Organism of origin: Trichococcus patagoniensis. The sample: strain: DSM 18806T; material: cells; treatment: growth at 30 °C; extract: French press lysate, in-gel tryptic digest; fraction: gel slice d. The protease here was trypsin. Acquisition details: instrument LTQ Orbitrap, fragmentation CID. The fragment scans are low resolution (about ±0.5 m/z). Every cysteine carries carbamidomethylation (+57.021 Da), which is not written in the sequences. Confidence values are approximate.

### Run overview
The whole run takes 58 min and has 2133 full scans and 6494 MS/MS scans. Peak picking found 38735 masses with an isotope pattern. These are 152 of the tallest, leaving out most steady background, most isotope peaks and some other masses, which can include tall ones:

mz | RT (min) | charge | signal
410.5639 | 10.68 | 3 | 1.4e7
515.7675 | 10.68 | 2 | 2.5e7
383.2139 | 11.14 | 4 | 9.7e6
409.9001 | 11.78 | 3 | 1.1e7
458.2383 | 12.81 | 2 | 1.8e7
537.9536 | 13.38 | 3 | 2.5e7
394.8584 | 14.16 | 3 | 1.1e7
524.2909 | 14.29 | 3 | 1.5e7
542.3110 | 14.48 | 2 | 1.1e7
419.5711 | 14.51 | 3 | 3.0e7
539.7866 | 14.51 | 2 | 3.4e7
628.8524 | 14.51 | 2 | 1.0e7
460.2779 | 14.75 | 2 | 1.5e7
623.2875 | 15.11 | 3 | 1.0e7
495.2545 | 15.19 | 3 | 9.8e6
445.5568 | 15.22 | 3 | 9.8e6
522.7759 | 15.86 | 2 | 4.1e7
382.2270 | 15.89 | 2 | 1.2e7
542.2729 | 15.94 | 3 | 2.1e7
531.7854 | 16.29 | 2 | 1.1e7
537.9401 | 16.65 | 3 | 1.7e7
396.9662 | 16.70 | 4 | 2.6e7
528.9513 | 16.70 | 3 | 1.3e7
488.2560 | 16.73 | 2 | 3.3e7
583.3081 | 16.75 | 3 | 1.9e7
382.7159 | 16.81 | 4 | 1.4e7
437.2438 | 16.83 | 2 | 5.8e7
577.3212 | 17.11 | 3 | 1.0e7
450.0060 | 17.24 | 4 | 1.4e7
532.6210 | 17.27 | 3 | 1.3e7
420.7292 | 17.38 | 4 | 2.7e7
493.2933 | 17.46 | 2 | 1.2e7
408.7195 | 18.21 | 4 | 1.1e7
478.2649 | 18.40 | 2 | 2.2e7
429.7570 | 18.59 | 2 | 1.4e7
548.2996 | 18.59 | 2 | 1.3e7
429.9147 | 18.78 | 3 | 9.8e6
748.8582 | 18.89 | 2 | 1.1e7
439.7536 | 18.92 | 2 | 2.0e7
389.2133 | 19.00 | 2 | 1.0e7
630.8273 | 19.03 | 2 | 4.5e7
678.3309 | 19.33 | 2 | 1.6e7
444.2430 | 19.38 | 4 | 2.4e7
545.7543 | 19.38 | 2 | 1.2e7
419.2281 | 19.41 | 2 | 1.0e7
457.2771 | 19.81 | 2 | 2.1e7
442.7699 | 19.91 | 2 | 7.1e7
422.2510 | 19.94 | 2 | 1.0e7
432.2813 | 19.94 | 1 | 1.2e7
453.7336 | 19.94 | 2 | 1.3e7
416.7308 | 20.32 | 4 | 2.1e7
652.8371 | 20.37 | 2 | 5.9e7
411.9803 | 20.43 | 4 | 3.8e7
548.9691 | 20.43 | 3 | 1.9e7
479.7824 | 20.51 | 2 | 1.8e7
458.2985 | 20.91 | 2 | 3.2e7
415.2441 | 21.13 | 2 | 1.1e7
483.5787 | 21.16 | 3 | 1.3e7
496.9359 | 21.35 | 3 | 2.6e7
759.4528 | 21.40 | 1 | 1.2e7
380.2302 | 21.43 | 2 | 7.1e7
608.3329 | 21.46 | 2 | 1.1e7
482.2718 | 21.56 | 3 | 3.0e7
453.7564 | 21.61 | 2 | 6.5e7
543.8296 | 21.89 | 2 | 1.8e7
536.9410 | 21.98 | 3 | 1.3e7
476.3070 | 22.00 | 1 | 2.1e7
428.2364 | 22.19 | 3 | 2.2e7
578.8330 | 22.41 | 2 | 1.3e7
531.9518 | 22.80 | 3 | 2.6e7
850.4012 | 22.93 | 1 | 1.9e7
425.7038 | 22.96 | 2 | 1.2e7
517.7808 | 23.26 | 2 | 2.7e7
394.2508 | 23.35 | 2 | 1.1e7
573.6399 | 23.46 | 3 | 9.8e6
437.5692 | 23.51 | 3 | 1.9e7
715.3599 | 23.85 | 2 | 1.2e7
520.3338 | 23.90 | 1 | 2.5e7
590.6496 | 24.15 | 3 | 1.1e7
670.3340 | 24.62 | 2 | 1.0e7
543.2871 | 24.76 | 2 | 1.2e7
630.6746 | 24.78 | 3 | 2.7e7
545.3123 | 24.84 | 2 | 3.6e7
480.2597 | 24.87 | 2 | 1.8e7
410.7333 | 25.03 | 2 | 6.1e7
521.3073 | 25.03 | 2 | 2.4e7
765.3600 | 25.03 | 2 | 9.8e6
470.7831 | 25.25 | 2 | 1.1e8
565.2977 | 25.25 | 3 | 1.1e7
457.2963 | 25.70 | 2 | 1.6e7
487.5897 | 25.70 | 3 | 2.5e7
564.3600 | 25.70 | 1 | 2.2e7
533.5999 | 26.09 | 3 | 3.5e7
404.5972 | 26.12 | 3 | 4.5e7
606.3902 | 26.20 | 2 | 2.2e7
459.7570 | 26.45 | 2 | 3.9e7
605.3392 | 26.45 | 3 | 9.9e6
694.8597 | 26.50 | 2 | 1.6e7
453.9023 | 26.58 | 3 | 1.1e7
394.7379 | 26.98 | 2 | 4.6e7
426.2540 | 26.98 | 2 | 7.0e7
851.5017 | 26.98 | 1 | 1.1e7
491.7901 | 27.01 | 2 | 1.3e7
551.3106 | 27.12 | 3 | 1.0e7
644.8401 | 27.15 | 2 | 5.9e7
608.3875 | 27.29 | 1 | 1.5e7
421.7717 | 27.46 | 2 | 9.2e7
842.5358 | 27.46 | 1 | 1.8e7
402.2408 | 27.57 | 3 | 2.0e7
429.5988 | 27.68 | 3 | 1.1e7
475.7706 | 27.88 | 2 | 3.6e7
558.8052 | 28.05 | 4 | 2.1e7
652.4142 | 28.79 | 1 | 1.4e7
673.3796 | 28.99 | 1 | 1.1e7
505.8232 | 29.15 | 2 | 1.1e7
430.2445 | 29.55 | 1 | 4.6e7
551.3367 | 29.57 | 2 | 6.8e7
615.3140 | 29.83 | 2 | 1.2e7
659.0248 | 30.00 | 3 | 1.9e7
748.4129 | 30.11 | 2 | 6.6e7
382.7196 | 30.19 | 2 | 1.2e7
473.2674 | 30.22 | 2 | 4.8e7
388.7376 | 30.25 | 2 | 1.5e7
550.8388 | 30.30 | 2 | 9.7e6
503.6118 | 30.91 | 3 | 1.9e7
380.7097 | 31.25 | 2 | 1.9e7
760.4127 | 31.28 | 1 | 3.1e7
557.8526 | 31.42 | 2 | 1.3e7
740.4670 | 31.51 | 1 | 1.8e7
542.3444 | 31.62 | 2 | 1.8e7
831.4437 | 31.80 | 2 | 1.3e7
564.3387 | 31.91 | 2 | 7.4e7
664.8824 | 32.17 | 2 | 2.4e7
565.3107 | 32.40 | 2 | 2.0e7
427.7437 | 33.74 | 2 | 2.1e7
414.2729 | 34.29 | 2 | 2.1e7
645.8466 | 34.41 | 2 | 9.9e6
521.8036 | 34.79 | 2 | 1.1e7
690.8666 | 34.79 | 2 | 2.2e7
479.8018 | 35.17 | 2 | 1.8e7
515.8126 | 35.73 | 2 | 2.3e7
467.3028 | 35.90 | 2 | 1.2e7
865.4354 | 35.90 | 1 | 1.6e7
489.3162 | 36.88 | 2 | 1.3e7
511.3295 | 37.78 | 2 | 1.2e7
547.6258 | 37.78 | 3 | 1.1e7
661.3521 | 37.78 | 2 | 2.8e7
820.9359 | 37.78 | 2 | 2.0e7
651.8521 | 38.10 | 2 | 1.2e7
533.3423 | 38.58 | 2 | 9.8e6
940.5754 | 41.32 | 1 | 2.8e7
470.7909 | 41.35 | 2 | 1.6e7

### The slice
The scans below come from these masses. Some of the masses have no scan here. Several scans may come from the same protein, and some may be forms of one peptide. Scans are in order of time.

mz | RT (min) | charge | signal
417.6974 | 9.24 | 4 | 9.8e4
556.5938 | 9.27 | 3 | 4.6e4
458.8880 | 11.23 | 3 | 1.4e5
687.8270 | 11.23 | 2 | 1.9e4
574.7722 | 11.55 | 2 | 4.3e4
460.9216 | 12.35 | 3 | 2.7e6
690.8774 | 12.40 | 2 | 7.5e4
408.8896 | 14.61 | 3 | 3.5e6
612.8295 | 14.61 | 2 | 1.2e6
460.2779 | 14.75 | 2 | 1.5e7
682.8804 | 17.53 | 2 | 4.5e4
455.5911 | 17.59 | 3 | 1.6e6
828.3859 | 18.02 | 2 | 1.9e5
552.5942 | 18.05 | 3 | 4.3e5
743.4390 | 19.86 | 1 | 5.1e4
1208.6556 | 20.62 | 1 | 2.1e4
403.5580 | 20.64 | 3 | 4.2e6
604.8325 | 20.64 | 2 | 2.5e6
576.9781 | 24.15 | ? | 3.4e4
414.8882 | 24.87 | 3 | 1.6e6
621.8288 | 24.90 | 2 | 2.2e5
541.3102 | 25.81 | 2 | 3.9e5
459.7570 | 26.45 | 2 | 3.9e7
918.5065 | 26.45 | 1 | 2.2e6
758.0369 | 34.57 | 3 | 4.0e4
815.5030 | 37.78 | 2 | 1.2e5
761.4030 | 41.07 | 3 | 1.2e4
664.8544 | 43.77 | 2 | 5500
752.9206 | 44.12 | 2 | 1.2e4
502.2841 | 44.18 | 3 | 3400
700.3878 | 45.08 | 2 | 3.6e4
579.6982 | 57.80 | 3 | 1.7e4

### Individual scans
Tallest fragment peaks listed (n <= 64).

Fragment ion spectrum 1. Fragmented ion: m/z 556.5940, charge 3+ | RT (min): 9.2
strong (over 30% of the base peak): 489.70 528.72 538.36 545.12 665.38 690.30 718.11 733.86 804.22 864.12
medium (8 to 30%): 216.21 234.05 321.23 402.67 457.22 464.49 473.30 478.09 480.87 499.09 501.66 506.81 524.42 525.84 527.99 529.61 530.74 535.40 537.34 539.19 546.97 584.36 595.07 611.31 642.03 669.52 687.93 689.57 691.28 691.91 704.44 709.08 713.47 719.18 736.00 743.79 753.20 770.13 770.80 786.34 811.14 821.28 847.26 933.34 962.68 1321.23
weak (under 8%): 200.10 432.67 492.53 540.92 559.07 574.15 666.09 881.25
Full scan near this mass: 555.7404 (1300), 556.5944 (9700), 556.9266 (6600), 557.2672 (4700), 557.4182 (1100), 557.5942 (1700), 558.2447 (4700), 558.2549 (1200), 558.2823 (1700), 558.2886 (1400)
Matches: {"SNHYYAKNPETESK": 0.99}
Protein: 16S rRNA m(2)G 1207 methyltransferase (C8U37_1114, A0A2T5IJC3)
Peak assignments: 690.30 y6, 489.70 b8++ or y12+++, 665.38 y11++, 718.11 b12++ or b6-H2O, 733.86 y12++, 804.22 y7, 538.36 b9++, 864.12 b7, 402.67 y7++, 234.05 y2, 736.00 b6, 691.28 y6 isotope, 432.67 b7++

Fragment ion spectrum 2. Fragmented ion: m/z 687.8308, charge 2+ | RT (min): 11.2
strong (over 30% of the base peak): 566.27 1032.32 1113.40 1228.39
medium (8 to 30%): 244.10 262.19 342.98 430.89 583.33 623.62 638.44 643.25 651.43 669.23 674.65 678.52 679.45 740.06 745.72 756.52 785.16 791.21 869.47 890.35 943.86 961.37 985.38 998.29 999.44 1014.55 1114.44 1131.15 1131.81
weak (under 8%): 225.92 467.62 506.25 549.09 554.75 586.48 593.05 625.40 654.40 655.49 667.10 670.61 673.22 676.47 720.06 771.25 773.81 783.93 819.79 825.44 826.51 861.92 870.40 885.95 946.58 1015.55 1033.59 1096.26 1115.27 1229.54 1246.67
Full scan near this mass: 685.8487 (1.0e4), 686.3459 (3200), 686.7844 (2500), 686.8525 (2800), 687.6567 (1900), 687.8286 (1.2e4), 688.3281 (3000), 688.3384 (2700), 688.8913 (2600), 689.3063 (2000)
Matches: {"NEVAAVREEDDK": 0.99}
Protein: Large ribosomal subunit protein bL17 (rplQ, A0A2T5IP66)
Peak assignments: 1113.40 b10, 566.27 y10++ or b6-H2O, 1032.32 y9, 1228.39 b11, 342.98 b3, 1114.44 b10 isotope, 961.37 y8, 262.19 y2, 998.29 b9, 890.35 y7, 791.21 y6, 869.47 b8, 678.52 precursor-H2O++, 999.44 b9 isotope, 740.06 b7, 244.10 b2 or y2-H2O, 870.40 b8 isotope, 1096.26 b10-NH3, 225.92 b2-H2O, 1229.54 b11 isotope, 506.25 y4

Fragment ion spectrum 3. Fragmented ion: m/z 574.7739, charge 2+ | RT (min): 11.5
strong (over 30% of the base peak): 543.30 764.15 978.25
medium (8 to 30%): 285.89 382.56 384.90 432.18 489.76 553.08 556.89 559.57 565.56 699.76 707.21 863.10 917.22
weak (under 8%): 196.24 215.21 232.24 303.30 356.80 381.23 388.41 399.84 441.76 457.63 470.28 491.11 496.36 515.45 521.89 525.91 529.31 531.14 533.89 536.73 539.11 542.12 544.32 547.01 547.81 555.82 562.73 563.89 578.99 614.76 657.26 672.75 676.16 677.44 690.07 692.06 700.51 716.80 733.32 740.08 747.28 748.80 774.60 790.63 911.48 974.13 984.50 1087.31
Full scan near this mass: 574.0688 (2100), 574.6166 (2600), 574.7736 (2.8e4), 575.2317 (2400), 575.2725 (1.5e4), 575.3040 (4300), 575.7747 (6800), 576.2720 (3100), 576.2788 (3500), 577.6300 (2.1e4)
Matches: {"AVDVGQM(+15.99)EAGR": 0.99}
Protein: Amino acid ABC transporter substrate-binding protein (PAAT family) /amino acid ABC transporter membrane protein (PAAT family) (C8U37_12315, A0A2T5IBW2)
Peak assignments: 764.15 y7, 978.25 y9, 489.76 y9++, 863.10 y8, 565.56 precursor-H2O++, 432.18 y4 or y8++, 384.90 b4, 553.08 b6-NH3, 917.22 b9, 707.21 y6, 382.56 y7++, 285.89 b3, 578.99 y5, 974.13 b10, 690.07 y6-NH3

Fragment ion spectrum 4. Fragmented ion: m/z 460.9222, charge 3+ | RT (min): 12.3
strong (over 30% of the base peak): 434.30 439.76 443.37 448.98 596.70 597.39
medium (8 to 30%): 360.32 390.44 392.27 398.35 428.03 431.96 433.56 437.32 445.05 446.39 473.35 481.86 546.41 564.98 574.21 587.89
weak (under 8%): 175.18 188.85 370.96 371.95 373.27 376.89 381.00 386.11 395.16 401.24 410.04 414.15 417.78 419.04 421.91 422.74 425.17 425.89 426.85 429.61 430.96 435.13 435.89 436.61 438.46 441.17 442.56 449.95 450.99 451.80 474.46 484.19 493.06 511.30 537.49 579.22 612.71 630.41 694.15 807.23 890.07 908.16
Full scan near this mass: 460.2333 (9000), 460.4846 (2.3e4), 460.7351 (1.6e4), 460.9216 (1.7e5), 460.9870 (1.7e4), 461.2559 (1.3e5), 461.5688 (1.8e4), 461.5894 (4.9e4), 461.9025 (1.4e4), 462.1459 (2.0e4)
Matches: {"STTEKM(+15.99)ITLGKR": 0.99}
Protein: Large ribosomal subunit protein bL17 (rplQ, A0A2T5IP66)
Peak assignments: 596.70 y10++, 398.35 y10+++, 360.32 y3, 473.35 y4, 431.96 y11+++, 546.41 y9++, 481.86 y8++, 574.21 y5, 587.89 y10-H2O++, 694.15 b6, 807.23 b7, 175.18 y1, 417.78 y7++, 419.04 b4, 474.46 y4 isotope, 511.30 b9++

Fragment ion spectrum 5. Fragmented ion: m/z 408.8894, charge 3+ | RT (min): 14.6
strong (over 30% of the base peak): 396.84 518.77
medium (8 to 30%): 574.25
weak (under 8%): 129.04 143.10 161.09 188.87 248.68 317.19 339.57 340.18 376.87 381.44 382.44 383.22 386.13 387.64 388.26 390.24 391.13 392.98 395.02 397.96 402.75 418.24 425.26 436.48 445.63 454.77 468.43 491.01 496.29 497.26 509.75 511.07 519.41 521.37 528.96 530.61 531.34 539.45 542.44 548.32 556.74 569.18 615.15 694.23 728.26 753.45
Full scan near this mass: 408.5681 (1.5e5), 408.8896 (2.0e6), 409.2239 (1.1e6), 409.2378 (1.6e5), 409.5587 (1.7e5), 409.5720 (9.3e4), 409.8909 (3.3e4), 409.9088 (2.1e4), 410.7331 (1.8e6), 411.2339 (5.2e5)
Against scan 4, the neutral mass is about 156.10 Da lighter. Shifted by that mass, divided by the ion's charge: scan 4's y5 to 418.24 (y4 here), y9++ to 468.43 (y8++ here), y10++ to 518.77 (y9++ here).
Matches: {"STTEKM(+15.99)ITLGK": 0.99}
Protein: Large ribosomal subunit protein bL17 (rplQ, A0A2T5IP66)
Peak assignments: 518.77 y9++, 188.87 b2, 468.43 y8++, 418.24 y4, 569.18 y10++, 509.75 y9-H2O++, 454.77 b8++

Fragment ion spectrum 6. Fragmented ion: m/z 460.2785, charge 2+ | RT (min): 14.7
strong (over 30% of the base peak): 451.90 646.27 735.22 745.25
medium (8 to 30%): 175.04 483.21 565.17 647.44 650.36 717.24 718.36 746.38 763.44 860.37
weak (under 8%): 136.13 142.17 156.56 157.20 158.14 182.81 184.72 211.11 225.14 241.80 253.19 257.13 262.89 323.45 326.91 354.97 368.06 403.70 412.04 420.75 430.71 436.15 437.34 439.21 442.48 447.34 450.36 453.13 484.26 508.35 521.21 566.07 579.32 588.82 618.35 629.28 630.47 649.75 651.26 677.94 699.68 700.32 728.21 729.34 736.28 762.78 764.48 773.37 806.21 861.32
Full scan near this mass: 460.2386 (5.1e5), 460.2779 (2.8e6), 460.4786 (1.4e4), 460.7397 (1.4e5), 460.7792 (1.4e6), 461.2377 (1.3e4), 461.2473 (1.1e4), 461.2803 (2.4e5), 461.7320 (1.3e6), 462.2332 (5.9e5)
Matches: {"RLAAAYVR": 0.99}
Protein: Large ribosomal subunit protein bL17 (rplQ, A0A2T5IP66)
Peak assignments: 745.25 b7, 646.27 b6, 175.04 y1, 763.44 y7, 746.38 b7 isotope, 483.21 b5, 650.36 y6, 647.44 b6 isotope, 629.28 b6-NH3, 764.48 y7 isotope, 579.32 y5, 651.26 y6 isotope, 257.13 y2-NH3, 484.26 b5 isotope, 437.34 y3, 136.13 Imm-Y, 618.35 a6

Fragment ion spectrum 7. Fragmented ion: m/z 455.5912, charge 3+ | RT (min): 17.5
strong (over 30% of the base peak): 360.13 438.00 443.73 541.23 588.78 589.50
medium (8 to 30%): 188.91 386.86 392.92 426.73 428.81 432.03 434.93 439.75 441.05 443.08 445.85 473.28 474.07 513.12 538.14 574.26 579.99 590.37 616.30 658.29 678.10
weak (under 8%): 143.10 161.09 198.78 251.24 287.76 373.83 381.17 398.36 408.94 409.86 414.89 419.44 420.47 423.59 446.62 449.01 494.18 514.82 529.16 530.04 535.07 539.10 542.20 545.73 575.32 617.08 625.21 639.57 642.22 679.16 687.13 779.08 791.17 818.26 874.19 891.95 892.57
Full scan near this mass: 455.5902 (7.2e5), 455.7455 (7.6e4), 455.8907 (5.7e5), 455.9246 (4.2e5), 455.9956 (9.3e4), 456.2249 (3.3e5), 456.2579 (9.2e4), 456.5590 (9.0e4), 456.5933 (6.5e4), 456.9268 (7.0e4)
Relative to scan 4, the neutral mass is about 15.99 Da lighter. Recurring here: scan 4's y3, y4 and y5. Shifted by that mass, divided by the ion's charge: scan 4's b6 to 678.10, b7 to 791.17, y9++ to 538.14, y10++ to 588.78, y10+++ to 392.92.
Matches: {"STTEKMITLGKR": 0.99}
Protein: Large ribosomal subunit protein bL17 (rplQ, A0A2T5IP66)
Peak assignments: 588.78 y10++, 438.00 b8-H2O++ or b8-NH3++, 360.13 y3, 392.92 y10+++, 574.26 y5, 473.28 y4, 426.73 y11+++, 579.99 y10-H2O++, 188.91 b2, 678.10 b6, 538.14 y9++, 791.17 b7, 575.32 y5 isotope, 818.26 y7, 161.09 a2, 679.16 b6 isotope

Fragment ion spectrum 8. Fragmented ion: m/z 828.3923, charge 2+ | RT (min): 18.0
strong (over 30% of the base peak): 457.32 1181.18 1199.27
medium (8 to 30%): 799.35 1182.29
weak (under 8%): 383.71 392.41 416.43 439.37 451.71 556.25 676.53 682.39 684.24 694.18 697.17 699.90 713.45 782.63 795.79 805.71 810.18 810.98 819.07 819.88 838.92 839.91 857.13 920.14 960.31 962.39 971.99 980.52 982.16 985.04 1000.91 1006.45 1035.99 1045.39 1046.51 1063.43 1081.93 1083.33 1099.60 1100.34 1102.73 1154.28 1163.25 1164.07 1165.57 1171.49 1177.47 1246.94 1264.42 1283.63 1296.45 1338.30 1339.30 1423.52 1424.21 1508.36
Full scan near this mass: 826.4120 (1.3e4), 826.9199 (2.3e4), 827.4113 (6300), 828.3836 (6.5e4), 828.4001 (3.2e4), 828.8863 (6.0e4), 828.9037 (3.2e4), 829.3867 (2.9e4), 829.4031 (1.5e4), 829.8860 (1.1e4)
Matches: {"VYESNTYDQVPQGR": 0.99}
Protein: 16S rRNA m(2)G 1207 methyltransferase (C8U37_1114, A0A2T5IJC3)
Peak assignments: 1199.27 b10, 457.32 y4, 799.35 y7, 556.25 y5, 1063.43 y9, 697.17 y12++, 962.39 y8, 1100.34 b9, 1264.42 y11, 1177.47 y10, 684.24 y6, 857.13 b7, 1083.33 b9-NH3

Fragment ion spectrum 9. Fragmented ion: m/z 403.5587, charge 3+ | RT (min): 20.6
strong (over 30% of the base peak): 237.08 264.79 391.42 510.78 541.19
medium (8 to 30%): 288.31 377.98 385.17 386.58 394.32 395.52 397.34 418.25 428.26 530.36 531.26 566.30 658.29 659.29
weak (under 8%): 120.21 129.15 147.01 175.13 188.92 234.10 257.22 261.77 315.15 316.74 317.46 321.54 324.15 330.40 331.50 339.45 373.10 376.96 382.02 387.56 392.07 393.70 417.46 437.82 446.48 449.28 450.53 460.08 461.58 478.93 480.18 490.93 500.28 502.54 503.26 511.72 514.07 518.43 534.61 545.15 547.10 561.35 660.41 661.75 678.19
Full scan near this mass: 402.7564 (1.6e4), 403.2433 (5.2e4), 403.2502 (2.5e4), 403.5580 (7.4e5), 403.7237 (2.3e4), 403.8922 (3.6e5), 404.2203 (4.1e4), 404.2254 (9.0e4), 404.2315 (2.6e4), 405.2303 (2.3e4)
Relative to scan 5, this peptide measures about 15.99 Da lighter. Shared peaks include scan 5's b2 and y4. Moved by the same mass, divided by the ion's charge: scan 5's y9++ to 510.78.
Matches: {"STTEKMITLGK": 0.99}
Protein: Large ribosomal subunit protein bL17 (rplQ, A0A2T5IP66)
Peak assignments: 510.78 y9++, 418.25 y4, 188.92 b2, 678.19 b6, 547.10 b5, 147.01 y1

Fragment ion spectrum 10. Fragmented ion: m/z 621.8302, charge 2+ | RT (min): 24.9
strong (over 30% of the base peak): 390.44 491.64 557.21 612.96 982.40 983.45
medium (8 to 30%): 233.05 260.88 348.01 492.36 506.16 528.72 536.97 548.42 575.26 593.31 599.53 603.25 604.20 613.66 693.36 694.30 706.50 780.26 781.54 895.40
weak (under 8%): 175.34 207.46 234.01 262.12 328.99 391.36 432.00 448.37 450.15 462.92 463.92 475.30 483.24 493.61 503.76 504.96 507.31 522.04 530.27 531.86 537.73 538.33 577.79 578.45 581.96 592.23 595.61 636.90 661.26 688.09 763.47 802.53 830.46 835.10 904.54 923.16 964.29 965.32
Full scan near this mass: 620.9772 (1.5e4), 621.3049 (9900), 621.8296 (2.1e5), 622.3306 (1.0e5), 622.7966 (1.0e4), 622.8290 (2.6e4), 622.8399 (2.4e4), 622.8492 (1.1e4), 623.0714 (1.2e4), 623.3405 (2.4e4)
Matches: {"FISDSGVFSKR": 0.99}
Protein: 16S rRNA m(2)G 1207 methyltransferase (C8U37_1114, A0A2T5IJC3)
Peak assignments: 982.40 y9, 491.64 y9++, 612.96 precursor-H2O++, 983.45 y9 isotope, 390.44 y3 or y7++, 780.26 y7, 548.42 y10++, 693.36 y6, 233.05 a2, 536.97 y4, 260.88 b2, 348.01 b3, 694.30 y6 isotope, 706.50 b7, 895.40 y8

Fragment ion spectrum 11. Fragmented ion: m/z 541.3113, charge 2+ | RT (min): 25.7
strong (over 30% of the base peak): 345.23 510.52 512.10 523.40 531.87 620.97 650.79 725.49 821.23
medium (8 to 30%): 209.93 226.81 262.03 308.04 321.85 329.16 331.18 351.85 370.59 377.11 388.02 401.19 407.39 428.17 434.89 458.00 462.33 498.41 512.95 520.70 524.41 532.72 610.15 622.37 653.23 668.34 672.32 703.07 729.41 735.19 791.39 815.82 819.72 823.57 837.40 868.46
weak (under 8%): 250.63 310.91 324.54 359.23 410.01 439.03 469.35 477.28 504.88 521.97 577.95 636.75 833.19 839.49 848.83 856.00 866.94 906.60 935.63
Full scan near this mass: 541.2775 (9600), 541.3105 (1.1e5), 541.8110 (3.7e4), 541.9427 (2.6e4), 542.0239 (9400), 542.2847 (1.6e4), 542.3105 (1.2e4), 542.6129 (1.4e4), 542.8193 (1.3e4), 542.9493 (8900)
Matches: {"AGNNGPLLIGR": 0.90}
Protein: DNA polymerase III PolC-type (polC, A0A2T5IK89)
Peak assignments: 725.49 y7, 531.87 precursor-H2O++, 345.23 y3, 668.34 y6, 329.16 a4, 477.28 y9++, 839.49 y8, 935.63 y9-H2O

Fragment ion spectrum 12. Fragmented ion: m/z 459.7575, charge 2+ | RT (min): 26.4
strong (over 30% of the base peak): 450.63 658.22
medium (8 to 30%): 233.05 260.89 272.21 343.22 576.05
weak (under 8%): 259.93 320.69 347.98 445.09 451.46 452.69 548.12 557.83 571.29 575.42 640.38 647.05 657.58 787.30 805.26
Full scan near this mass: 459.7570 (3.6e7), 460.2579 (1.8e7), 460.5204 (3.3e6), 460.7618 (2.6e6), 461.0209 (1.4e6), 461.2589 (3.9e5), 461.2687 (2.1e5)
Matches: {"LFSDIAPR": 0.99}
Protein: Large ribosomal subunit protein bL17 (rplQ, A0A2T5IP66)
Peak assignments: 450.63 precursor-H2O++, 658.22 y6, 260.89 b2, 343.22 y3, 233.05 a2, 576.05 b5, 272.21 y2, 647.05 b6, 571.29 y5, 347.98 b3, 805.26 y7, 548.12 a5, 640.38 y6-H2O, 320.69 y6-H2O++, 787.30 y7-H2O, 445.09 b4-H2O

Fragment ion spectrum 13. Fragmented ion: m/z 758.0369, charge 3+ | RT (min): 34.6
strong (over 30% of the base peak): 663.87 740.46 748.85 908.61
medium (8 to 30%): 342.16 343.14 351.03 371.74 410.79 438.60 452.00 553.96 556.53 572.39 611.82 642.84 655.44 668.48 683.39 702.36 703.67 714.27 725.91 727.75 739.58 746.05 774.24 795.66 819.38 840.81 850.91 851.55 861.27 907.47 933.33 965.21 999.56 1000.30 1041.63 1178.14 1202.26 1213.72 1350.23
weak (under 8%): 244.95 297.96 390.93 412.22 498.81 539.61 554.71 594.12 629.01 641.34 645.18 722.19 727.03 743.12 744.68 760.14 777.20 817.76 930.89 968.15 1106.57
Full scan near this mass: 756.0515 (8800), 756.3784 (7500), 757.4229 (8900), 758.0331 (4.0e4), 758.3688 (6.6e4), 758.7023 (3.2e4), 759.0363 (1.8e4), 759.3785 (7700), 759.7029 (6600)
Matches: none found

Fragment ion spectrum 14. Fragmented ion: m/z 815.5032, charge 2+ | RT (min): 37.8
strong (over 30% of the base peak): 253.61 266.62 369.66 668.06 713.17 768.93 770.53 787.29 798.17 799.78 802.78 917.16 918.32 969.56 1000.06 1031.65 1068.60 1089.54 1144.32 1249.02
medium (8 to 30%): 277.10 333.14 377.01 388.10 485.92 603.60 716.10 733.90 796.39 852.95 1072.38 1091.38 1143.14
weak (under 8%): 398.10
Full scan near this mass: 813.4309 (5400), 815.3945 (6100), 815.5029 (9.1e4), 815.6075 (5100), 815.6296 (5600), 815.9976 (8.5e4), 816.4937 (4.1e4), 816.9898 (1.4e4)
Matches: no confident match

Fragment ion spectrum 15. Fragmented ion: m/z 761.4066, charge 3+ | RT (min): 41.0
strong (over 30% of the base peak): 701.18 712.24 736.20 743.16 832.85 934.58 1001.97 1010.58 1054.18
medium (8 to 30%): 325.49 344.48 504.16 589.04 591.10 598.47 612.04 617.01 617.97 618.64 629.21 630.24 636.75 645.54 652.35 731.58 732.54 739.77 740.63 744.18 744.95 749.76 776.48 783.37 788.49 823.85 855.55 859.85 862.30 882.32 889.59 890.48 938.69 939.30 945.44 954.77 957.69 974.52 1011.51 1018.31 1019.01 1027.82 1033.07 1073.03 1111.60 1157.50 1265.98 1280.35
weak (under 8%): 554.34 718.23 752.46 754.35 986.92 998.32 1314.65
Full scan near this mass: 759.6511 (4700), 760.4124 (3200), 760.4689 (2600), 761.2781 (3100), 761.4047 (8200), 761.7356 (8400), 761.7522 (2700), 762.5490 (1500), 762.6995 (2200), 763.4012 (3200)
Matches: {"EAALRLEPVESLDQINELSR": 0.99}
Protein: Ribosomal protein S18 acetylase RimI-like enzyme (C8U37_10367, A0A2T5IPD1)
Peak assignments: 832.85 b15++, 1001.97 b18-H2O++, 712.24 b13++, 954.77 b17++, 783.37 b7, 504.16 y4, 776.48 b14++, 731.58 y6, 598.47 b11++, 974.52 y8, 732.54 y6 isotope, 652.35 y11++

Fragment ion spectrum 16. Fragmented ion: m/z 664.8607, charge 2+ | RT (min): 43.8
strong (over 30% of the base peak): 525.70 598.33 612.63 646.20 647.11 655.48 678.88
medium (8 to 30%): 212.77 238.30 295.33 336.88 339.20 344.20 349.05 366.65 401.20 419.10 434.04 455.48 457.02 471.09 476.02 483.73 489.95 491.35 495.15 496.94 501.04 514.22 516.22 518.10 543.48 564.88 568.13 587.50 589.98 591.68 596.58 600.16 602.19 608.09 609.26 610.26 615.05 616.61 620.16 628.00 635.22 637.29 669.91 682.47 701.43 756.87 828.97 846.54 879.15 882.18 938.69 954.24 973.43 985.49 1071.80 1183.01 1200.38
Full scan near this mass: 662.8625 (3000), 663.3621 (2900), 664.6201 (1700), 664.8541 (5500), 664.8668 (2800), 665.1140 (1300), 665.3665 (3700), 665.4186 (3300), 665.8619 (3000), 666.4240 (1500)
Matches: unknown

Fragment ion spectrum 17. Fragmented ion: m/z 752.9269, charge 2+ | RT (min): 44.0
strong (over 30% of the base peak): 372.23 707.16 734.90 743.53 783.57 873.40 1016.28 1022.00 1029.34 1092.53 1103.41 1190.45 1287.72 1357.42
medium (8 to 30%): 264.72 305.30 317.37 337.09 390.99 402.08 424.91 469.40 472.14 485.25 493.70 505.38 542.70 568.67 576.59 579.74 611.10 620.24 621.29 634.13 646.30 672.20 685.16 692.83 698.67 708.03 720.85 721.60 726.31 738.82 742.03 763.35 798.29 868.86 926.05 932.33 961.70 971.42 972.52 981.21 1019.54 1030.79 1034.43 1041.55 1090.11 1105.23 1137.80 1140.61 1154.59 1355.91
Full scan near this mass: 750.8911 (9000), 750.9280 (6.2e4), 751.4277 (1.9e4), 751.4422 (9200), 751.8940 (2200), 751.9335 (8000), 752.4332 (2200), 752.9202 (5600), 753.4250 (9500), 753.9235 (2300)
Matches: {"SNISSPLVQTLFAK": 0.98}
Protein: DNA polymerase III PolC-type (polC, A0A2T5IK89)
Peak assignments: 743.53 precursor-H2O++, 1190.45 y11, 707.16 y6, 1103.41 y10, 1016.28 y9, 1287.72 b12, 798.29 b8, 402.08 b4, 1140.61 b11, 708.03 y6 isotope, 472.14 b5-NH3

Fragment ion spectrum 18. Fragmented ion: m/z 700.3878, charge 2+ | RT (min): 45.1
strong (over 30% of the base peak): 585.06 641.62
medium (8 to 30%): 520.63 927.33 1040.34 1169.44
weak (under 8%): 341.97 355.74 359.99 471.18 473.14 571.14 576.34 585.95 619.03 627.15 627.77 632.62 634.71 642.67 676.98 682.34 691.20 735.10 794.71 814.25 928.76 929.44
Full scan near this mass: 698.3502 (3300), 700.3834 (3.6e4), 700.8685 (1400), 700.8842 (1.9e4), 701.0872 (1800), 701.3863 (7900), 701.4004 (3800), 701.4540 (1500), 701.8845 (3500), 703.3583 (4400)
Matches: {"RGDAAPM(+15.99)VIIELV": 0.99}
Protein: Large ribosomal subunit protein bL17 (rplQ, A0A2T5IP66)
Peak assignments: 641.62 b12++, 585.06 b11++, 1040.34 b10, 1169.44 b11, 927.33 b9, 520.63 b10++, 814.25 b8, 471.18 b5, 929.44 y8, 691.20 precursor-H2O++, 473.14 y4

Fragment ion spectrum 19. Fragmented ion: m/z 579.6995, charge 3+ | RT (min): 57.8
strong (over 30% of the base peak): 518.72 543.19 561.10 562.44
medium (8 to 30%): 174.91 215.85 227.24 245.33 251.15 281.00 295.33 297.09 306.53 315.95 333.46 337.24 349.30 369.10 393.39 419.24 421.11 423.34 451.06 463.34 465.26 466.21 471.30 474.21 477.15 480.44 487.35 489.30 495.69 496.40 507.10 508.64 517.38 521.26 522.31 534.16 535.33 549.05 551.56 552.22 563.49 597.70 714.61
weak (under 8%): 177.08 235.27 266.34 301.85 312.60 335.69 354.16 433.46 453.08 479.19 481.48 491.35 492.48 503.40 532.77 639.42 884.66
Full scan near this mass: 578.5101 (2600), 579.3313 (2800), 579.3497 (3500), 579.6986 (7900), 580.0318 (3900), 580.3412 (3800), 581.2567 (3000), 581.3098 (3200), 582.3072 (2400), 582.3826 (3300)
Matches: unknown

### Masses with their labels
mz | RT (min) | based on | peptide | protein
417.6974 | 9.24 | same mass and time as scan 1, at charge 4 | SNHYYAKNPETESK | 16S rRNA m(2)G 1207 methyltransferase (A0A2T5IJC3)
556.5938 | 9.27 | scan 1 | SNHYYAKNPETESK | 16S rRNA m(2)G 1207 methyltransferase (A0A2T5IJC3)
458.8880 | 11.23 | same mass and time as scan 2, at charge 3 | NEVAAVREEDDK | rplQ
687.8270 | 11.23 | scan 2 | NEVAAVREEDDK | rplQ
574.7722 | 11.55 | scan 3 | AVDVGQM(+15.99)EAGR | Amino acid ABC transporter substrate-binding protein (PAAT family) /amino acid ABC transporter membrane protein (PAAT family) (A0A2T5IBW2)
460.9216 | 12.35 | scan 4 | STTEKM(+15.99)ITLGKR | rplQ
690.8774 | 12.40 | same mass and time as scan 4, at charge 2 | STTEKM(+15.99)ITLGKR | rplQ
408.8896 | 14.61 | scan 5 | STTEKM(+15.99)ITLGK | rplQ
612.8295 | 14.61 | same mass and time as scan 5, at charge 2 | STTEKM(+15.99)ITLGK | rplQ
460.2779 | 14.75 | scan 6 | RLAAAYVR | rplQ
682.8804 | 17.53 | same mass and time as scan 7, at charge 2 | STTEKMITLGKR | rplQ
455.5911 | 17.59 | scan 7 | STTEKMITLGKR | rplQ
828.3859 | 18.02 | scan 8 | VYESNTYDQVPQGR | 16S rRNA m(2)G 1207 methyltransferase (A0A2T5IJC3)
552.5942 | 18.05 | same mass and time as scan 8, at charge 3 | VYESNTYDQVPQGR | 16S rRNA m(2)G 1207 methyltransferase (A0A2T5IJC3)
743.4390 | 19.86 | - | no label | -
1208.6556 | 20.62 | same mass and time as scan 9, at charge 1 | STTEKMITLGK | rplQ
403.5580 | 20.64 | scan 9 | STTEKMITLGK | rplQ
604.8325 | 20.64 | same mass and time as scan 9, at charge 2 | STTEKMITLGK | rplQ
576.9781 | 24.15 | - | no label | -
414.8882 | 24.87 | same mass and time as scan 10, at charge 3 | FISDSGVFSKR | 16S rRNA m(2)G 1207 methyltransferase (A0A2T5IJC3)
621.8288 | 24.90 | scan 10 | FISDSGVFSKR | 16S rRNA m(2)G 1207 methyltransferase (A0A2T5IJC3)
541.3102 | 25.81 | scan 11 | AGNNGPLLIGR | polC
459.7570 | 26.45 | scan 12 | LFSDIAPR | rplQ
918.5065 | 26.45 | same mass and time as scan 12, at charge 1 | LFSDIAPR | rplQ
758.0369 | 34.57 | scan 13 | no label | -
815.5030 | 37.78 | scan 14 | no label | -
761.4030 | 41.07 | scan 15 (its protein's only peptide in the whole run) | EAALRLEPVESLDQINELSR | Ribosomal protein S18 acetylase RimI-like enzyme (A0A2T5IPD1) (rests on one peptide)
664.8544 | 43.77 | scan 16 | no label | -
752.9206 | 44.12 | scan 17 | SNISSPLVQTLFAK | polC
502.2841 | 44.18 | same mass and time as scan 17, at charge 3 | SNISSPLVQTLFAK | polC
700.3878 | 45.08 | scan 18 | RGDAAPM(+15.99)VIIELV | rplQ
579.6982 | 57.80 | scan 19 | no label | -

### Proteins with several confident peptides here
- Scans 1, 8 and 10: 3 peptides of 16S rRNA m(2)G 1207 methyltransferase (C8U37_1114, A0A2T5IJC3). These scans cover residues 2-15, 30-40 and 113-126 of its 202 residues.
- Scans 2, 4, 5, 6, 7, 9, 12 and 18: 6 peptides of Large ribosomal subunit protein bL17 (rplQ, A0A2T5IP66). These scans cover residues 42-53, 60-79, 89-96 and 114-126 of its 126 residues.
- Scans 11 and 17: 2 peptides of DNA polymerase III PolC-type (polC, A0A2T5IK89). These scans cover residues 104-117 and 214-224 of its 1445 residues.